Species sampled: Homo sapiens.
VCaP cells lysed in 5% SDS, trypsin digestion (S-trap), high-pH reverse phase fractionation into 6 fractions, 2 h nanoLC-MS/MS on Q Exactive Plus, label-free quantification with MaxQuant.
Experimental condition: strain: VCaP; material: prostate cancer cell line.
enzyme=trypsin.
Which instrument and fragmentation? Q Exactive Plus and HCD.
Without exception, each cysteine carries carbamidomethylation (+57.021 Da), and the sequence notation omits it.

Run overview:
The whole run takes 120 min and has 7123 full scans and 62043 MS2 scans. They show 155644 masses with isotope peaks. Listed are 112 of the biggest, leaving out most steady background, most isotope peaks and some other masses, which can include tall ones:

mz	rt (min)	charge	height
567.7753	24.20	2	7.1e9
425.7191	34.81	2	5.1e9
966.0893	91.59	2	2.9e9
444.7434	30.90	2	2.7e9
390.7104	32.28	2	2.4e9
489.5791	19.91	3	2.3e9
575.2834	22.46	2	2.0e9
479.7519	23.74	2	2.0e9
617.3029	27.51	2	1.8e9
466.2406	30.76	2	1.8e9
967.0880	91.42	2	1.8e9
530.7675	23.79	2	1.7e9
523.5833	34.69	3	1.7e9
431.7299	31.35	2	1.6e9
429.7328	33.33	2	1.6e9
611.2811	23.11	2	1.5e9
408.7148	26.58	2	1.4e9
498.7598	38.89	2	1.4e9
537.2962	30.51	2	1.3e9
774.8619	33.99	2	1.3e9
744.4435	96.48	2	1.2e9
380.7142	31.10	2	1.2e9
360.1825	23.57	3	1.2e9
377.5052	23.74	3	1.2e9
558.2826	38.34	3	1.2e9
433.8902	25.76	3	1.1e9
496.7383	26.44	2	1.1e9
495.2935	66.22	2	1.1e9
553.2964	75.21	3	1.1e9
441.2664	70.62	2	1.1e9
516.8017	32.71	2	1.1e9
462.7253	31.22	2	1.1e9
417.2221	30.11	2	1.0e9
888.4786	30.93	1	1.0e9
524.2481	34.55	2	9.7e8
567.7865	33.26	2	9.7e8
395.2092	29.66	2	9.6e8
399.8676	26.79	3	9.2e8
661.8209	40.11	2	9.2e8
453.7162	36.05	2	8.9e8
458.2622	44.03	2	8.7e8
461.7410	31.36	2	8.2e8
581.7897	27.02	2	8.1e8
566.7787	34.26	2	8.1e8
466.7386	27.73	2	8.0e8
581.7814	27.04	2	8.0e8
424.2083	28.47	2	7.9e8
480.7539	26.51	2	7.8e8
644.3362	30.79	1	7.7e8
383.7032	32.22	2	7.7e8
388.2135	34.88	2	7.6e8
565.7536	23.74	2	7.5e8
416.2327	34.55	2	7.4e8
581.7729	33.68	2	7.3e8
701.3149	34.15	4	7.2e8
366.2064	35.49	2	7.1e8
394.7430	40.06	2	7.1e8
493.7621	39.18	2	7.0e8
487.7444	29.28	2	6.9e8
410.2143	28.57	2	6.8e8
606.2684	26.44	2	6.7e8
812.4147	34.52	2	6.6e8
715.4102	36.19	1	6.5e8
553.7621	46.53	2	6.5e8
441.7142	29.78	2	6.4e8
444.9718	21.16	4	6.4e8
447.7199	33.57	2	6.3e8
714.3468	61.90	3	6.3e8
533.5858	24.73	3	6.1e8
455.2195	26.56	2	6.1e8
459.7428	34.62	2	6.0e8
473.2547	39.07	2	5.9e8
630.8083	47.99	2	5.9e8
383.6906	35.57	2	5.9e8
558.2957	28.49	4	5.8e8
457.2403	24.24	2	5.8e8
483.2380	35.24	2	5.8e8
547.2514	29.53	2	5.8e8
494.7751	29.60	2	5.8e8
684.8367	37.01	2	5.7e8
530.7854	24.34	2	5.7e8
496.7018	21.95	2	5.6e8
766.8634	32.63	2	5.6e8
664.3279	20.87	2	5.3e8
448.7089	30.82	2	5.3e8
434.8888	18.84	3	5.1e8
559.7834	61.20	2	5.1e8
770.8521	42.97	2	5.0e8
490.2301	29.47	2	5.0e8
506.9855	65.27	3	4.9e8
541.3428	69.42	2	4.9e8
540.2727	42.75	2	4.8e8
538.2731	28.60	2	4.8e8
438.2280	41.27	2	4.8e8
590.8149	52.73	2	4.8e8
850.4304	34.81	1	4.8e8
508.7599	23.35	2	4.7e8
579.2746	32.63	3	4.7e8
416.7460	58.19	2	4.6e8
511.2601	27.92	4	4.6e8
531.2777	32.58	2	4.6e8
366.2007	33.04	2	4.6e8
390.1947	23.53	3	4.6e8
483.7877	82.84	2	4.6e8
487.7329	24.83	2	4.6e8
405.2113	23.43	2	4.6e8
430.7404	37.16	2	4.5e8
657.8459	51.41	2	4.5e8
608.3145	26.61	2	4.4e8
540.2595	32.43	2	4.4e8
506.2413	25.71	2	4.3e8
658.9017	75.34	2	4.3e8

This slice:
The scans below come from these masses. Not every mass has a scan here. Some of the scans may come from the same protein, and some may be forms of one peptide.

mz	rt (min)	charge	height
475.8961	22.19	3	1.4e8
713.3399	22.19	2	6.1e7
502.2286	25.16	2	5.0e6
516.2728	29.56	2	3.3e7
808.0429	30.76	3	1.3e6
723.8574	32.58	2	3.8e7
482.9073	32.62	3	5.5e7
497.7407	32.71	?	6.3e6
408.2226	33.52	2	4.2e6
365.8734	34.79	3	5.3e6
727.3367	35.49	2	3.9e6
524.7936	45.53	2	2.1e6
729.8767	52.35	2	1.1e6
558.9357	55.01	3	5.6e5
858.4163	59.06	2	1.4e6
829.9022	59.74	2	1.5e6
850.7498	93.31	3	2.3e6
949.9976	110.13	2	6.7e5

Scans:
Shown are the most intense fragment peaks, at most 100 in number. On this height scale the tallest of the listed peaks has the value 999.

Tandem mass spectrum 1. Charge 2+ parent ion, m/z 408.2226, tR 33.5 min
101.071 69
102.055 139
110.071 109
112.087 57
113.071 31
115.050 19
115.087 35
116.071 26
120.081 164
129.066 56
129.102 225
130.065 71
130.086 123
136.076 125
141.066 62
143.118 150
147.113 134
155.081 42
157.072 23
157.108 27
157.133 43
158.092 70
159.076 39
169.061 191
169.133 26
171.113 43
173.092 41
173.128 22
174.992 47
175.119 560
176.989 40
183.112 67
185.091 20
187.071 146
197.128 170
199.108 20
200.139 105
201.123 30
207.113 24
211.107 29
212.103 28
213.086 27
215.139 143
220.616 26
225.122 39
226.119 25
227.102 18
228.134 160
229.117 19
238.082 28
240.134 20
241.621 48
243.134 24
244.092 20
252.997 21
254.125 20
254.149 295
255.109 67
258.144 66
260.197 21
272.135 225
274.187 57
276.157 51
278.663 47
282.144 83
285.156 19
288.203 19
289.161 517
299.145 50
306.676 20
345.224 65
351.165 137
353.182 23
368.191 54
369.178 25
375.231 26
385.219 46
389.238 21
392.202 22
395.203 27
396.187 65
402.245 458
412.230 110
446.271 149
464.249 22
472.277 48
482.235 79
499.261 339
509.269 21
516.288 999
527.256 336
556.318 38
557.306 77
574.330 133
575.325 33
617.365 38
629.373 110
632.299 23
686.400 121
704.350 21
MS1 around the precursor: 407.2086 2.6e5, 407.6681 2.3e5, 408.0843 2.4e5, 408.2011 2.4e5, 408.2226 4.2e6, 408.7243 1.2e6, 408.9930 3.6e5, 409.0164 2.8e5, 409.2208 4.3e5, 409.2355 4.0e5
Peptide: EGININR
Probability correct: 99%
Fragment ions: 102.06 (a1+); 112.09 (R-NH3 immonium); 143.12 (int(GI-CO)); 157.11 (y1-H2O+); 158.09 (y1-NH3+); 159.08 (a2+); 169.06 (b2-H2O+); 171.11 (int(GI)); 175.12 (y1+); 187.07 (b2+); 200.14 (int(IN-CO)); 228.13 (int(IN)); 272.14 (y2-NH3+); 282.14 (b3-H2O+); 285.16 (int(GIN)); 289.16 (y2+); 306.68 (y5-NH3++); 385.22 (y3-NH3+); 396.19 (b4-H2O+); 402.25 (y3+); 499.26 (y4-NH3+); 509.27 (b5-H2O+); 516.29 (y4+); 629.37 (y5+); 686.40 (y6+)

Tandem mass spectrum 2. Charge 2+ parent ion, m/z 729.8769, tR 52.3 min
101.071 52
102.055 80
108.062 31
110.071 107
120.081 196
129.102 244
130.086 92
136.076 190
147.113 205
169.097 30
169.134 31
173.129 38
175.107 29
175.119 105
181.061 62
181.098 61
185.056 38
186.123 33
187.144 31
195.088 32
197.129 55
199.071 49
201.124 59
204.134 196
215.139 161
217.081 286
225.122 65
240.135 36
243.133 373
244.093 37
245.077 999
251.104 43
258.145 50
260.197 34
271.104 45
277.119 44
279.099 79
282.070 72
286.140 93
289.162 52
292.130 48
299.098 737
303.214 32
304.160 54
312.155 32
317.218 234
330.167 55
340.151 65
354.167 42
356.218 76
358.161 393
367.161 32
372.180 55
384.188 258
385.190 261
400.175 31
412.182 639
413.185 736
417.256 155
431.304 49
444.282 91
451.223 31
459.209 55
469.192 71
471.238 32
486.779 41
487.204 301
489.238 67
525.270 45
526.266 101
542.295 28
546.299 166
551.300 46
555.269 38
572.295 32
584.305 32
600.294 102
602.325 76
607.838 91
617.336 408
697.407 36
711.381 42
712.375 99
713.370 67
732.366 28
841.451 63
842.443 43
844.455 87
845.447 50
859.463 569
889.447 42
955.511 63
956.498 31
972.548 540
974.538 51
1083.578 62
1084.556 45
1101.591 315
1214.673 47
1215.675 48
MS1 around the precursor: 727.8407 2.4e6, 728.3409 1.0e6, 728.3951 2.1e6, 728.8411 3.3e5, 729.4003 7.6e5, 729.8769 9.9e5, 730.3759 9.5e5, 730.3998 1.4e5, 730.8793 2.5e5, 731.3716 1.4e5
Peptide: DELELELAENRK
Probability correct: 99%
Fragment ions: 102.06 (E immonium); 129.10 (y1-H2O+); 130.09 (y1-NH3+); 147.11 (y1+); 215.14 (int(EL-CO)); 217.08 (a2+); 225.12 (int(EL-H2O)); 243.13 (int(EL)); 244.09 (int(EN)); 245.08 (b2+); 303.21 (y2+); 330.17 (a3+); 340.15 (b3-H2O+); 356.22 (int(LEL)); 358.16 (b3+); 417.26 (y3+); 459.21 (a4+); 469.19 (b4-H2O+); 486.78 (y8++); 487.20 (b4+); 542.30 (y9-H2O++); 546.30 (y4+); 551.30 (y9++); 572.30 (a5+); 600.29 (b5+); 607.84 (y10++); 617.34 (y5+); 841.45 (y7-H2O+); 842.44 (y7-NH3+); 859.46 (y7+); 955.51 (y8-NH3+); 972.55 (y8+); 1083.58 (y9-H2O+); 1084.56 (y9-NH3+); 1101.59 (y9+); 1214.67 (y10+); 1215.68 (y10+ isotope)

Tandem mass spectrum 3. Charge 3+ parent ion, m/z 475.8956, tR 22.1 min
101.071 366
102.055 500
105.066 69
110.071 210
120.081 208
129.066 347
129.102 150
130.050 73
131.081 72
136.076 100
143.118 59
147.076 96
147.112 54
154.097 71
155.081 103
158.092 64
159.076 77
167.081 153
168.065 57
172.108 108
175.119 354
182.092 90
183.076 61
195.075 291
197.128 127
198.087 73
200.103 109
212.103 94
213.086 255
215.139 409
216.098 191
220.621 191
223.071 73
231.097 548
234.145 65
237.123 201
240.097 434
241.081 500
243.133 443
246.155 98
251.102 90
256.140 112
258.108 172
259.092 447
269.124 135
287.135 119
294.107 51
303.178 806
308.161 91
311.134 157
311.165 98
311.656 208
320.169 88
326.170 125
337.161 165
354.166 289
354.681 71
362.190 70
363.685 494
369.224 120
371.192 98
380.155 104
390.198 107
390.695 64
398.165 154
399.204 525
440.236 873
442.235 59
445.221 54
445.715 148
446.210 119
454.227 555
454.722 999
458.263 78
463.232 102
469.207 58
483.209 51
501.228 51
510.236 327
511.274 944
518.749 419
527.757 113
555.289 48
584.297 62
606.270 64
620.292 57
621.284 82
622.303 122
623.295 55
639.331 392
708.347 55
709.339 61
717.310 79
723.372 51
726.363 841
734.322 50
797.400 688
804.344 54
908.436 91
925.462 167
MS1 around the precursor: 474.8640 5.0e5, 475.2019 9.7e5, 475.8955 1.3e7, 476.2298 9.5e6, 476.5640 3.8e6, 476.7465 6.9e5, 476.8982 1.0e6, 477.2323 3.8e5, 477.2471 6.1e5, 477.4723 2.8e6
Peptide: EELEQASQAHGAR
Probability correct: 99%
Fragment ions: 101.07 (Q immonium); 102.06 (a1+); 110.07 (H immonium); 129.07 (int(GA)); 131.08 (int(AS-CO)); 158.09 (y1-NH3+); 159.08 (int(AS)); 172.11 (int(QA-CO)); 175.12 (y1+); 198.09 (int(SQ-H2O)); 200.10 (int(QA)); 215.14 (int(EL-CO)); 216.10 (int(SQ)); 220.62 (y4++); 231.10 (a2+); 240.10 (int(EQ-H2O)); 241.08 (b2-H2O+); 243.13 (int(EL)); 246.16 (y2+); 256.14 (y5++); 258.11 (int(EQ)); 259.09 (b2+); 269.12 (int(QAS-H2O)); 287.14 (int(QAS)); 303.18 (y3+); 311.66 (y6-NH3++); 320.17 (y6++); 337.16 (int(QAH)); 354.17 (b3-H2O+); 354.68 (y7-H2O++); 363.69 (y7++); 371.19 (int(LEQ)); 390.20 (y8-H2O++); 399.20 (y8++); 440.24 (y4+); 454.23 (y9-H2O++); 454.72 (y9-NH3++); 463.23 (y9++); 483.21 (b4-H2O+); 511.27 (y5+); 518.75 (y10-H2O++); 527.76 (y10++); 584.30 (y11++); 622.30 (y6-NH3+); 639.33 (y6+); 708.35 (y7-H2O+); 709.34 (y7-NH3+); 726.36 (y7+); 797.40 (y8+); 908.44 (y9-NH3+); 925.46 (y9+)

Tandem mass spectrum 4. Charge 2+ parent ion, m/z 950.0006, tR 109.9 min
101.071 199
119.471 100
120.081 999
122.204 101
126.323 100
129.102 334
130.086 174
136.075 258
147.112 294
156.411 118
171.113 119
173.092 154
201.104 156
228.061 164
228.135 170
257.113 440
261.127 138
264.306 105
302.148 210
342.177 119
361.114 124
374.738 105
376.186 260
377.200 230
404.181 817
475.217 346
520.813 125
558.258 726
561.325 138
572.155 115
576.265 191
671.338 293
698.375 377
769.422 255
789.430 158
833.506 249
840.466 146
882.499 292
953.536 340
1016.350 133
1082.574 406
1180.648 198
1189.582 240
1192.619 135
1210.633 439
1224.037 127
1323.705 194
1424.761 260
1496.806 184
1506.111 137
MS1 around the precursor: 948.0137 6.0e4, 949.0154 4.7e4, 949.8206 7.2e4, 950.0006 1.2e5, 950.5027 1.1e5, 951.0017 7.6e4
Peptide: (fo)-VEFATLQEALAHALTEK
Probability correct: 90%
Fragment ions: 101.07 (Q immonium); 120.08 (F immonium); 129.10 (y1-H2O+); 130.09 (y1-NH3+); 147.11 (y1+); 173.09 (int(AT)); 257.11 (b2+); 376.19 (a3+); 377.20 (y3+); 404.18 (b3+); 475.22 (b4+); 558.26 (b5-H2O+); 561.33 (y5+); 576.27 (b5+); 671.34 (b6-H2O+); 698.38 (y6+); 769.42 (y7+); 882.50 (y8+); 953.54 (y9+); 1082.57 (y10+); 1192.62 (y11-H2O+); 1210.63 (y11+); 1323.71 (y12+); 1424.76 (y13+)

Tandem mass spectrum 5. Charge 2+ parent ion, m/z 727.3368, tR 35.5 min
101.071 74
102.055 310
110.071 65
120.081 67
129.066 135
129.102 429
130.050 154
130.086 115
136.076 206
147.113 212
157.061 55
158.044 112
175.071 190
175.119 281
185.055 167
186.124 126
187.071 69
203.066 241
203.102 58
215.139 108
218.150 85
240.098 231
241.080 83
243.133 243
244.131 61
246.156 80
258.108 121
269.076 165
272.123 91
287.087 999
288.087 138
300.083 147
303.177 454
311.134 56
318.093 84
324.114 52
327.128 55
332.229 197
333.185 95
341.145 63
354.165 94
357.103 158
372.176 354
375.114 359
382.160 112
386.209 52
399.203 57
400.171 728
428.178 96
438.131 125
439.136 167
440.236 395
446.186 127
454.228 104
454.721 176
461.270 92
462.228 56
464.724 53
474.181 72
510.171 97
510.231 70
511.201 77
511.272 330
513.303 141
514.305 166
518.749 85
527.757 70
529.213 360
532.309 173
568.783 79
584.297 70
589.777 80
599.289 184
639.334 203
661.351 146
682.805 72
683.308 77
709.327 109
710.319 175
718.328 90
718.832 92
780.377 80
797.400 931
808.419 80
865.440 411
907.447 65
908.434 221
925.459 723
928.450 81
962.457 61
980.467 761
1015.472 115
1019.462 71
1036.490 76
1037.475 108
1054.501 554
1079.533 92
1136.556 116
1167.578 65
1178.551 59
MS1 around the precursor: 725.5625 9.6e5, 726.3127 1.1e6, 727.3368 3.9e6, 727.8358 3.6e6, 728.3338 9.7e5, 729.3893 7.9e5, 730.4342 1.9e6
Against scan 3, this peptide measures about 27.99 Da heavier. Recurring here: scan 3's y4+, y5+, y6+, y8+, y8++, y9+, y10++ and y11++. Moved by the same mass: that scan's b2+ to 287.09.
Peptide: (fo)-EELEQASQAHGAR
Probability correct: 90%
Fragment ions: 101.07 (Q immonium); 102.06 (E immonium); 110.07 (H immonium); 129.07 (int(GA)); 130.05 (a1+); 158.04 (b1+); 175.12 (y1+); 215.14 (int(EL-CO)); 240.10 (int(EQ-H2O)); 243.13 (int(EL)); 246.16 (y2+); 258.11 (int(EQ)); 269.08 (b2-H2O+); 287.09 (b2+); 303.18 (y3+); 372.18 (a3+); 382.16 (b3-H2O+); 399.20 (y8++); 400.17 (b3+); 440.24 (y4+); 454.23 (y9-H2O++); 454.72 (y9-NH3++); 511.20 (b4-H2O+); 511.27 (y5+); 518.75 (y10-H2O++); 527.76 (y10++); 529.21 (b4+); 584.30 (y11++); 639.33 (y6+); 718.33 (p-H2O++); 718.83 (p-H2O++ isotope); 780.38 (y8-NH3+); 797.40 (y8+); 907.45 (y9-H2O+); 908.43 (y9-NH3+); 925.46 (y9+); 1036.49 (y10-H2O+); 1037.48 (y10-NH3+); 1054.50 (y10+); 1167.58 (y11+)

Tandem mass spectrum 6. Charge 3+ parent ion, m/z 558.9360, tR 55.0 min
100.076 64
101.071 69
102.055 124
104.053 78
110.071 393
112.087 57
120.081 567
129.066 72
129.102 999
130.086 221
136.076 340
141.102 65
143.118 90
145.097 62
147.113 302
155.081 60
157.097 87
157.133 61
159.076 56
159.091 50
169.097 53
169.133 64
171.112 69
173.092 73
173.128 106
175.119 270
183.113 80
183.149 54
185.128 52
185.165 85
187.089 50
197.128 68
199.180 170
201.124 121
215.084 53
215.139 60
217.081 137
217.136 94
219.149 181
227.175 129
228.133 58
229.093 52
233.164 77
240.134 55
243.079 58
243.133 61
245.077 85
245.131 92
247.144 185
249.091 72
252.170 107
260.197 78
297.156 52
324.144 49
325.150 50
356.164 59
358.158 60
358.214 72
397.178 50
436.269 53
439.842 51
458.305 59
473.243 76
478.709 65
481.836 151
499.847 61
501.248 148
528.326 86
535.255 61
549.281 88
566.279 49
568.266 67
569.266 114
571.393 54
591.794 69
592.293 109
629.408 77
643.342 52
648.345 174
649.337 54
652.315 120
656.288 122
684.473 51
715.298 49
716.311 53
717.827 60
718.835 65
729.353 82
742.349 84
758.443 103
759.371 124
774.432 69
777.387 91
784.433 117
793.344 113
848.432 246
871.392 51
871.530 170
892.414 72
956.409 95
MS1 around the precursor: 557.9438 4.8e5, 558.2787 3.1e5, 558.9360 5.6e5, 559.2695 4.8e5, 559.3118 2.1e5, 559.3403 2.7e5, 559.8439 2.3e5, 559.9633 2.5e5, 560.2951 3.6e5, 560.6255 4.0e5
Peptide: MTM(ox)LLLYHSTM(ox)SSK
Probability correct: 55%
Other candidates: M(ox)TMLLLYHSTM(ox)SSK 40%
Fragment ions for the first candidate: 104.05 (M immonium); 110.07 (H immonium); 129.10 (y1-H2O+); 130.09 (y1-NH3+); 136.08 (Y immonium); 147.11 (y1+); 215.08 (b2-H2O+); 397.18 (y7++); 478.71 (y8++); 501.25 (b8-H2O++); 535.26 (y9++); 569.27 (y5+); 591.79 (y10++); 592.29 (y6-CH4SO+); 648.35 (y11++); 656.29 (y6+); 729.35 (y7-CH4SO+); 793.34 (y7+); 892.41 (y8-CH4SO+); 956.41 (y8+)

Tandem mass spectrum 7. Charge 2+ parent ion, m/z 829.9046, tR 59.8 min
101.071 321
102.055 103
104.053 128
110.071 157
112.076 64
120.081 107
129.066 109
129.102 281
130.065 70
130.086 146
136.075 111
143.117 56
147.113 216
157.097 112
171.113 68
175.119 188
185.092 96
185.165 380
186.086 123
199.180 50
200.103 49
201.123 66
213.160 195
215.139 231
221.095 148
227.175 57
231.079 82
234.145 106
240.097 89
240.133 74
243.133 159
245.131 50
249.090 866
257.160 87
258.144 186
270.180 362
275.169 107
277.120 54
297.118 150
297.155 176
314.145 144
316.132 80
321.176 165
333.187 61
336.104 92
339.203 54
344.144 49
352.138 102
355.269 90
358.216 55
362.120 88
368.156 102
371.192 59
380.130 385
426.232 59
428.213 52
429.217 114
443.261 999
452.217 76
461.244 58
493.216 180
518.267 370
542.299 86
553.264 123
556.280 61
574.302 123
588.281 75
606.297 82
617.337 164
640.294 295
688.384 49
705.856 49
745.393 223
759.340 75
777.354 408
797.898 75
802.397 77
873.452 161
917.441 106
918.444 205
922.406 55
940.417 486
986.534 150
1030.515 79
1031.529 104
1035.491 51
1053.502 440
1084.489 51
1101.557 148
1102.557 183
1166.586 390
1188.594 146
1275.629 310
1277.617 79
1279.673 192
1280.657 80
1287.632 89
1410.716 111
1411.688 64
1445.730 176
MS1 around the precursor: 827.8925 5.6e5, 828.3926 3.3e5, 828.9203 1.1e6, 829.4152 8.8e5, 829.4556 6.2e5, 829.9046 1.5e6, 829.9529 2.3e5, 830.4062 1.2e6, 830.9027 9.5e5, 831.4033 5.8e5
Peptide: M(ox)TMLLLYHSTMSSK
Probability correct: 99%
Fragment ions: 104.05 (M immonium); 110.07 (H immonium); 129.10 (y1-H2O+); 130.09 (y1-NH3+); 136.08 (Y immonium); 147.11 (y1+); 185.09 (b2-CH4SO+); 221.10 (a2+); 231.08 (b2-H2O+); 234.15 (y2+); 249.09 (b2+); 316.13 (b3-CH4SO+); 321.18 (y3+); 352.14 (a3+); 358.22 (int(MLL)); 362.12 (b3-H2O+); 380.13 (b3+); 429.22 (b4-CH4SO+); 452.22 (y4+); 493.22 (b4+); 542.30 (b5-CH4SO+); 553.26 (y5+); 606.30 (b5+); 640.29 (y6+); 705.86 (y12++); 759.34 (y7-H2O+); 777.35 (y7+); 797.90 (p-CH4SO++); 922.41 (y8-H2O+); 940.42 (y8+); 1035.49 (y9-H2O+); 1053.50 (y9+); 1166.59 (y10+); 1279.67 (y11+); 1410.72 (y12+)
Probably co-isolated: LEQGQAIDDLMPAQK, 2+, precursor 828.92. Ions: 243.13 (b2+); 275.17 (y2+); 371.19 (b3+); 428.21 (b4+); 443.26 (y4+); 574.30 (y5+); 917.44 (y8+); 1101.56 (y10+)

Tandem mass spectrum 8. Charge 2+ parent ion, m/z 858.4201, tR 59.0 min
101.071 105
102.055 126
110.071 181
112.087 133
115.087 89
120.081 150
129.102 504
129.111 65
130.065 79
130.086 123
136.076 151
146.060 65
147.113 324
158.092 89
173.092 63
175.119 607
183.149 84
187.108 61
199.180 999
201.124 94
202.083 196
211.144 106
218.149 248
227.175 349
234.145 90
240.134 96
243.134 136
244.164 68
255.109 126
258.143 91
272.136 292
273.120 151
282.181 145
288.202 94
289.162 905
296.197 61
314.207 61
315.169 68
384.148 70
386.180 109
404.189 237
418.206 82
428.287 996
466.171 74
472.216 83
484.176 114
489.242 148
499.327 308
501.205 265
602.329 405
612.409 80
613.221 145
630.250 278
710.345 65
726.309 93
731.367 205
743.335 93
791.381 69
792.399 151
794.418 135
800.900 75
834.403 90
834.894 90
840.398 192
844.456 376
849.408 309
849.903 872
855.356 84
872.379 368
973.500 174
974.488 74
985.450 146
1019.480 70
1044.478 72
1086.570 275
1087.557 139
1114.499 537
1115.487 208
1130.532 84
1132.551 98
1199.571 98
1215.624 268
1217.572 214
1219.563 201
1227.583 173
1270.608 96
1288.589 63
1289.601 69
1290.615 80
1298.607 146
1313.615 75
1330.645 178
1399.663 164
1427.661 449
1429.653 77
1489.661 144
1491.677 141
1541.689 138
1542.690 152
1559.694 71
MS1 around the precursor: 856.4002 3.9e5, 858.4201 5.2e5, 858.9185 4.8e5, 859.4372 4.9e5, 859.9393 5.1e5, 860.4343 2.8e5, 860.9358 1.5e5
Peptide: (fo)-SNRDELELELAENR
Probability correct: 85%
Fragment ions: 102.06 (E immonium); 112.09 (R-NH3 immonium); 158.09 (y1-NH3+); 175.12 (y1+); 202.08 (a2+); 243.13 (int(EL)); 272.14 (y2-NH3+); 289.16 (y2+); 386.18 (b3+); 418.21 (y3+); 472.22 (y4-NH3+); 484.18 (b4-NH3+); 489.24 (y4+); 501.21 (b4+); 602.33 (y5+); 613.22 (b5-NH3+); 630.25 (b5+); 726.31 (b6-NH3+); 731.37 (y6+); 743.34 (b6+); 792.40 (y13-NH3++); 800.90 (y13++); 844.46 (y7+); 849.41 (p-H2O++); 849.90 (p-NH3++); 855.36 (b7-NH3+); 872.38 (b7+); 973.50 (y8+); 985.45 (b8+); 1086.57 (y9+); 1114.50 (b9+); 1215.62 (y10+); 1227.58 (b10+); 1298.61 (b11+); 1313.62 (y11-NH3+); 1330.65 (y11+); 1399.66 (a12+); 1427.66 (b12+); 1541.69 (b13+); 1542.69 (b13+ isotope)

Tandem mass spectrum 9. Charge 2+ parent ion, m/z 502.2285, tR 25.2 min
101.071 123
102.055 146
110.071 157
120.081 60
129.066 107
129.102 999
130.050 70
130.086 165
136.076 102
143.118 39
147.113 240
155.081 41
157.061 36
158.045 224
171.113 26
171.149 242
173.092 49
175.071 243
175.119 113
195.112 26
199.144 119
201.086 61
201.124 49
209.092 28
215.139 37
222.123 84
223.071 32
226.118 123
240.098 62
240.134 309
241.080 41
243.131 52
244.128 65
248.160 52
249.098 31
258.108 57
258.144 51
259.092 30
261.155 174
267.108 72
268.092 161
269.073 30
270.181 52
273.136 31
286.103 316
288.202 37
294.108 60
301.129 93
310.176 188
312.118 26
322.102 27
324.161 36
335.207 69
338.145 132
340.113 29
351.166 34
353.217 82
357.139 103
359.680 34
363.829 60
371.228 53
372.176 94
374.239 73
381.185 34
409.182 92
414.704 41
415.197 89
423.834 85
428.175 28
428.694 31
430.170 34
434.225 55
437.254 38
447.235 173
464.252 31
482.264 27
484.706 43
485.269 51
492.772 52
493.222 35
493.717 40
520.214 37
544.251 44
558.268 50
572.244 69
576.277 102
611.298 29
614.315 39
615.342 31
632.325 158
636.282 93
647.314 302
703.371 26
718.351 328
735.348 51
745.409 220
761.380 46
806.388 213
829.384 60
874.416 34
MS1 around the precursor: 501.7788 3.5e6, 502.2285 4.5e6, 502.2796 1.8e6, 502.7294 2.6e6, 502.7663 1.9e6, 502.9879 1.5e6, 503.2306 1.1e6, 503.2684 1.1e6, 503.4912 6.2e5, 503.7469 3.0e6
Peptide: (fo)-EQAAEHYK
Probability correct: 90%
Fragment ions: 101.07 (Q immonium); 102.06 (E immonium); 110.07 (H immonium); 129.10 (y1-H2O+); 130.05 (a1+); 130.09 (y1-NH3+); 136.08 (Y immonium); 147.11 (y1+); 158.05 (b1+); 258.11 (a2+); 268.09 (b2-H2O+); 269.07 (b2-NH3+); 286.10 (b2+); 310.18 (y2+); 324.16 (y5++); 338.15 (int(AEH)); 340.11 (b3-NH3+); 351.17 (y6-NH3++); 357.14 (b3+); 359.68 (y6++); 409.18 (int(AAEH)); 414.70 (y7-H2O++); 415.20 (y7-NH3++); 428.18 (b4+); 430.17 (int(EHY)); 447.24 (y3+); 493.22 (p-H2O++); 493.72 (p-NH3++); 558.27 (y4-H2O+); 576.28 (y4+); 647.31 (y5+); 718.35 (y6+); 829.38 (y7-NH3+)

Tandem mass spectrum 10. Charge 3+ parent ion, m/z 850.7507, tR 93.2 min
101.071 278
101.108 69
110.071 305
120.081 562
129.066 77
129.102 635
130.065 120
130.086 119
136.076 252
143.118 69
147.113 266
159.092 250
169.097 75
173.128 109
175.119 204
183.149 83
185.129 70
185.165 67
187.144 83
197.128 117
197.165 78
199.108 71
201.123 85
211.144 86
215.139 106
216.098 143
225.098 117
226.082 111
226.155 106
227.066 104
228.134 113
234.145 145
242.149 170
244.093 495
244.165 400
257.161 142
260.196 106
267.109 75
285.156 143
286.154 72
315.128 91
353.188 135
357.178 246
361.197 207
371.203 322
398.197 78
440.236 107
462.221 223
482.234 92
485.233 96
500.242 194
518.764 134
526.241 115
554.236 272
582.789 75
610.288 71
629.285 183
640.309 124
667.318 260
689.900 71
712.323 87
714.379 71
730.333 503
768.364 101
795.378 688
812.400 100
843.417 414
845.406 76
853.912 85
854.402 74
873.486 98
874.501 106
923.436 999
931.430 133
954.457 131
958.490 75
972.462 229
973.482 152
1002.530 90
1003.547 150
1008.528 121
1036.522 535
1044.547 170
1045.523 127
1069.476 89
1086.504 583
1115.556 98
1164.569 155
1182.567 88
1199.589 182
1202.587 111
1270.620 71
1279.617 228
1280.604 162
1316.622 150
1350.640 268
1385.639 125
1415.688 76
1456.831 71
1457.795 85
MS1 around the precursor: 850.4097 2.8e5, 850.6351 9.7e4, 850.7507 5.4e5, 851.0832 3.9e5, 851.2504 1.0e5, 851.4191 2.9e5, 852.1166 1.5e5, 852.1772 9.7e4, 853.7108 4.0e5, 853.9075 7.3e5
Peptide: EFASHLQQLQ(-nh3)DALNELTEEHSK
Probability correct: 40%
Fragment ions: 101.07 (Q immonium); 101.11 (K immonium); 110.07 (H immonium); 120.08 (F immonium); 129.10 (y1-H2O+); 130.09 (y1-NH3+); 147.11 (y1+); 185.13 (int(AL)); 187.14 (int(LT-CO)); 197.13 (int(LT-H2O)); 215.14 (int(LT)); 216.10 (int(NE-CO)); 225.10 (int(SH)); 226.08 (int(NE-H2O)); 227.07 (int(Q(-nh3)D)); 228.13 (int(LN)); 234.15 (y2+); 242.15 (int(LQ)); 244.09 (int(NE)); 267.11 (int(EH)); 357.18 (int(LNE)); 371.20 (y3+); 398.20 (b7-H2O++); 462.22 (b8-H2O++); 482.23 (y4-H2O+); 500.24 (y4+); 518.76 (b9-H2O++); 554.24 (b5-H2O+); 629.29 (y5+); 667.32 (b6-H2O+); 712.32 (y6-H2O+); 730.33 (y6+); 795.38 (b7-H2O+); 843.42 (y7+); 854.40 (b15++); 923.44 (b8-H2O+); 954.46 (y8-H2O+); 972.46 (y8+); 1036.52 (b9-H2O+); 1069.48 (y9-NH3+); 1086.50 (y9+); 1182.57 (y10-NH3+); 1199.59 (y10+); 1270.62 (y11+); 1385.64 (y12+)

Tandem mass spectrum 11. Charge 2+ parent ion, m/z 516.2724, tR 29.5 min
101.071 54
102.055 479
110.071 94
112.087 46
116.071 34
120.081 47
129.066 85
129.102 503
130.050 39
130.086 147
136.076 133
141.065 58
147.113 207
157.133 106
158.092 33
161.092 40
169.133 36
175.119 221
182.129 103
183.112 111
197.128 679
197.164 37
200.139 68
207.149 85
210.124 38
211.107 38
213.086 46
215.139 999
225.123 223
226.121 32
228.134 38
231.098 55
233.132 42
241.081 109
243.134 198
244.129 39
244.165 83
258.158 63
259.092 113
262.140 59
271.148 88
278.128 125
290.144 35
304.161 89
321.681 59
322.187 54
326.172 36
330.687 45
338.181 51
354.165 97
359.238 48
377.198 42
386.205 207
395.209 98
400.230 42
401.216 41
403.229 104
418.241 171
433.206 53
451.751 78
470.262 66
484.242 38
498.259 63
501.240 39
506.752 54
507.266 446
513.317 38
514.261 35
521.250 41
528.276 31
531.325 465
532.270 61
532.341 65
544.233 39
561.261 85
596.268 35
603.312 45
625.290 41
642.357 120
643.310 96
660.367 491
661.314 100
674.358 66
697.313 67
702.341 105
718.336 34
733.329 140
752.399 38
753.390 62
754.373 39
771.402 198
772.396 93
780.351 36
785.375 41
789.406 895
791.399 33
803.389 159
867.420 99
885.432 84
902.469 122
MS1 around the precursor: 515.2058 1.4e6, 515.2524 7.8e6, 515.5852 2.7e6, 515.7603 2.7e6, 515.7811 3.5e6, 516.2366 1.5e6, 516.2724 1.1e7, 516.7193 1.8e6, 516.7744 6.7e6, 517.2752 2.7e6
Peptide: ELEELRDK
Probability correct: 99%
Fragment ions: 102.06 (a1+); 112.09 (R-NH3 immonium); 129.10 (y1-H2O+); 130.09 (y1-NH3+); 147.11 (y1+); 215.14 (a2+); 225.12 (b2-H2O+); 231.10 (int(EE-CO)); 241.08 (int(EE-H2O)); 243.13 (b2+); 244.13 (y2-H2O+); 259.09 (int(EE)); 262.14 (y2+); 321.68 (y5-H2O++); 330.69 (y5++); 354.17 (b3-H2O+); 386.21 (y6-H2O++); 395.21 (y6++); 400.23 (y3-H2O+); 401.22 (y3-NH3+); 418.24 (y3+); 451.75 (y7++); 507.27 (p-H2O++); 513.32 (y4-H2O+); 514.26 (int(ELRD)); 528.28 (int(EELR)); 531.33 (y4+); 642.36 (y5-H2O+); 660.37 (y5+); 752.40 (b6-H2O+); 771.40 (y6-H2O+); 789.41 (y6+); 867.42 (b7-H2O+); 885.43 (b7+)

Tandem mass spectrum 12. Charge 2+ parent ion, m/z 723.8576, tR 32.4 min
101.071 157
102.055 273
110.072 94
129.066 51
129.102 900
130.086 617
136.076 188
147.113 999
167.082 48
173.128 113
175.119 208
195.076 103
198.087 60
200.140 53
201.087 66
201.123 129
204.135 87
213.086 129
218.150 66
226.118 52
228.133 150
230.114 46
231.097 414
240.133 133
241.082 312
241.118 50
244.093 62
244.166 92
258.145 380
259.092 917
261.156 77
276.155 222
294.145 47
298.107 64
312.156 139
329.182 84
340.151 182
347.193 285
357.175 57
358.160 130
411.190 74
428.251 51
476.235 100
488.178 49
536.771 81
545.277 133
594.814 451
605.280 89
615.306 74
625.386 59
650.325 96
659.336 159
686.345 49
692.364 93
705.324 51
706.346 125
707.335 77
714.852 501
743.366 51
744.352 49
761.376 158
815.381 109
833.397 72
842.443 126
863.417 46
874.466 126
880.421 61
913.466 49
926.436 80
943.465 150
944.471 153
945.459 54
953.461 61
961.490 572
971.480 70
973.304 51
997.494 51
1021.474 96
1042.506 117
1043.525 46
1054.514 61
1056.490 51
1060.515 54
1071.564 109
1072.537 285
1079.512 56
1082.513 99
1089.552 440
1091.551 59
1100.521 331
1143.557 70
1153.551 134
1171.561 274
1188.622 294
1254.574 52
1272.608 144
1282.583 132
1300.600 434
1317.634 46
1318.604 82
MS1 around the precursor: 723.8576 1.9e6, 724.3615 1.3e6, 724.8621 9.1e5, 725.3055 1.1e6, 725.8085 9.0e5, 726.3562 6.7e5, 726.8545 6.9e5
Peptide: EEVQSLREEAEK
Probability correct: 99%
Fragment ions: 101.07 (Q immonium); 102.06 (a1+); 129.10 (y1-H2O+); 130.09 (y1-NH3+); 147.11 (y1+); 173.13 (int(SL-CO)); 200.14 (int(VQ-CO)); 201.09 (int(EA)); 201.12 (int(SL)); 228.13 (int(VQ)); 231.10 (a2+); 241.08 (b2-H2O+); 258.15 (y2-H2O+); 259.09 (b2+); 276.16 (y2+); 329.18 (y3-H2O+); 340.15 (b3-H2O+); 347.19 (y3+); 357.18 (int(EVQ)); 358.16 (b3+); 428.25 (int(VQSL)); 476.24 (y4+); 536.77 (y9-NH3++); 545.28 (y9++); 594.81 (y10++); 605.28 (y5+); 650.33 (y11-H2O++); 659.34 (y11++); 714.85 (p-H2O++); 743.37 (y6-H2O+); 744.35 (y6-NH3+); 761.38 (y6+); 842.44 (b7+); 874.47 (y7+); 944.47 (y8-NH3+); 953.46 (b8-H2O+); 961.49 (y8+); 971.48 (b8+); 1082.51 (b9-H2O+); 1089.55 (y9+); 1100.52 (b9+); 1143.56 (a10+); 1153.55 (b10-H2O+); 1171.56 (b10+); 1188.62 (y10+); 1272.61 (a11+); 1282.58 (b11-H2O+); 1300.60 (b11+)

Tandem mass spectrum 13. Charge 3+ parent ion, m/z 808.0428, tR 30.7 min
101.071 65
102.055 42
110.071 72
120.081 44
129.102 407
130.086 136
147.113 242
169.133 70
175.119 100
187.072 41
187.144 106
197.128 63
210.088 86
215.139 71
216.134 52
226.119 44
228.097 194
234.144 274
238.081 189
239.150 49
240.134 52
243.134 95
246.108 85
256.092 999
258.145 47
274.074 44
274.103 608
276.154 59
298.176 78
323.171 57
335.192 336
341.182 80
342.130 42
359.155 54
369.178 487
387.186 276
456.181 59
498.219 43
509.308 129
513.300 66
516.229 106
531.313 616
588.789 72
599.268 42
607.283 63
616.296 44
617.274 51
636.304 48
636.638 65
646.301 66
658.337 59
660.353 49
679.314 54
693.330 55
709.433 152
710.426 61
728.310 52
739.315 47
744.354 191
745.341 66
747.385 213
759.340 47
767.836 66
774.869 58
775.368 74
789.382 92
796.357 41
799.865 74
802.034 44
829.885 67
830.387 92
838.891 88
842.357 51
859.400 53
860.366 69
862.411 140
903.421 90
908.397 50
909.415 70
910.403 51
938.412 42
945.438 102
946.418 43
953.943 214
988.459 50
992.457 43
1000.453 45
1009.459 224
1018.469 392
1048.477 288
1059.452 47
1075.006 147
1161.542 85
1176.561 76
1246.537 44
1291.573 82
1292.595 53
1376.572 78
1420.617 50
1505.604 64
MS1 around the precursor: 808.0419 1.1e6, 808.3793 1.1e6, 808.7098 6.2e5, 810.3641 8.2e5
Peptide: (fo)-GSTIETEQKEDKGEDSEPVTSK
Probability correct: 80%
Fragment ions: 101.07 (Q immonium); 102.06 (E immonium); 129.10 (y1-H2O+); 130.09 (y1-NH3+); 147.11 (y1+); 169.13 (int(PV-CO)); 187.07 (int(GE)); 187.14 (int(TI-CO)); 197.13 (int(PV)); 215.14 (int(TI)); 216.13 (y2-H2O+); 234.14 (y2+); 240.13 (int(KE-H2O)); 243.13 (int(IE)); 246.11 (a3+); 256.09 (b3-H2O+); 258.15 (int(KE)); 274.10 (b3+); 298.18 (int(PVT)); 335.19 (y3+); 359.16 (int(TEQ)); 369.18 (b4-H2O+); 387.19 (b4+); 498.22 (b5-H2O+); 513.30 (y5-H2O+); 516.23 (b5+); 531.31 (y5+); 588.79 (y11++); 599.27 (b6-H2O+); 617.27 (b6+); 646.30 (y12++); 660.35 (y6+); 679.31 (b12-NH3++); 728.31 (b7-H2O+); 747.39 (y7+); 774.87 (y14++); 775.37 (y14++ isotope); 802.03 (p-H2O+++); 830.39 (y15-NH3++); 838.89 (y15++); 862.41 (y8+); 903.42 (y16++); 945.44 (y17-NH3++); 953.94 (y17++); 1009.46 (y18-H2O++); 1018.47 (y18++); 1048.48 (y10+); 1075.01 (y19++); 1176.56 (y11+); 1246.54 (b11+)

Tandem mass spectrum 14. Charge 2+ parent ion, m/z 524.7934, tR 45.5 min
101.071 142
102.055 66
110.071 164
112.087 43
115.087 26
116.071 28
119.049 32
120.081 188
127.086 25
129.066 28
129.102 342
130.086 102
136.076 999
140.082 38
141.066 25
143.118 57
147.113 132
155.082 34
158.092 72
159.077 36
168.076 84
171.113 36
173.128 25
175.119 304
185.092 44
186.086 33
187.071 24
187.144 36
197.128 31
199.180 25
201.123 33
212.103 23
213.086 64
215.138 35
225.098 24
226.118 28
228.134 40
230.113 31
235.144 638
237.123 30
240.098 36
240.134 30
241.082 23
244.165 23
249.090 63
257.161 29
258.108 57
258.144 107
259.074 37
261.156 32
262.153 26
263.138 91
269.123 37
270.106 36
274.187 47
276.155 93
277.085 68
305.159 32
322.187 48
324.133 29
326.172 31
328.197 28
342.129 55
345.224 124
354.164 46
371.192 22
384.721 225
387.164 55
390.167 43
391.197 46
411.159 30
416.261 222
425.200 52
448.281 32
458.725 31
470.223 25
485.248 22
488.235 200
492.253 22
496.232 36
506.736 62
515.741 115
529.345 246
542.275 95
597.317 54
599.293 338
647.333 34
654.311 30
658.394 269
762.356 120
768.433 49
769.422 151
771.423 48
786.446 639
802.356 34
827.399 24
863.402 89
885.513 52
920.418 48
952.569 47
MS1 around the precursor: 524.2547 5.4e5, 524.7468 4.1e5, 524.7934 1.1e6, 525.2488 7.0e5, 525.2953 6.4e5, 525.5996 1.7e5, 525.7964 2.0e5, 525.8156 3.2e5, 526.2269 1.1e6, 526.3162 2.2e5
Peptide: YVQELAAVR
Probability correct: 99%
Fragment ions: 101.07 (Q immonium); 102.06 (E immonium); 112.09 (R-NH3 immonium); 136.08 (Y immonium); 143.12 (int(AV-CO)); 158.09 (y1-NH3+); 171.11 (int(AV)); 175.12 (y1+); 228.13 (int(VQ)); 230.11 (int(QE-CO)); 235.14 (a2+); 240.10 (int(QE-H2O)); 257.16 (y2-NH3+); 258.11 (int(QE)); 263.14 (b2+); 274.19 (y2+); 328.20 (y3-NH3+); 345.22 (y3+); 371.19 (int(QEL)); 384.72 (y7-H2O++); 391.20 (b3+); 416.26 (y4+); 529.35 (y5+); 658.39 (y6+); 768.43 (y7-H2O+); 769.42 (y7-NH3+); 786.45 (y7+); 885.51 (y8+)

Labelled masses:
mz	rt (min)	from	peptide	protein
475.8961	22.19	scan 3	EELEQASQAHGAR	NUMA1
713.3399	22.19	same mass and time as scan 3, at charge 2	EELEQASQAHGAR	NUMA1
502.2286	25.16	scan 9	(fo)-EQAAEHYK	NUMA1
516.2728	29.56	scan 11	ELEELRDK	NUMA1
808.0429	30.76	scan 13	(fo)-GSTIETEQKEDKGEDSEPVTSK (uncertain)	ENAH, if the peptide is right
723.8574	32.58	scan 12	EEVQSLREEAEK	NUMA1
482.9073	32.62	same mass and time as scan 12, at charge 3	EEVQSLREEAEK	NUMA1
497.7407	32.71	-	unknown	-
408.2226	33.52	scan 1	EGININR	KIF4A (or a close relative)
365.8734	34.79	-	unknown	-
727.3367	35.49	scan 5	(fo)-EELEQASQAHGAR	NUMA1
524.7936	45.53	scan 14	YVQELAAVR	NUMA1
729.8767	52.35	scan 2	DELELELAENRK	NUMA1
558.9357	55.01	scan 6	MTM(ox)LLLYHSTM(ox)SSK (site uncertain)	NUMA1
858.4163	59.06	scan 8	(fo)-SNRDELELELAENR	NUMA1
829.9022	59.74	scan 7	M(ox)TMLLLYHSTMSSK	NUMA1
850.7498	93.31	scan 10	EFASHLQQLQ(-nh3)DALNELTEEHSK (only a guess)	NUMA1, if the peptide is right
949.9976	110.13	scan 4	(fo)-VEFATLQEALAHALTEK	NUMA1

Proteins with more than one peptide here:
- Scans 2, 3, 4, 5, 6, 7, 8, 9, 11, 12 and 14: 9 peptides of Nuclear mitotic apparatus protein 1 (NUMA1, Q14980). These scans cover residues 98-111, 228-242, 277-284, 483-495, 1043-1059, 1292-1303, 1476-1484 and 1604-1611 of its 2115 residues. Scan 10 may belong here too.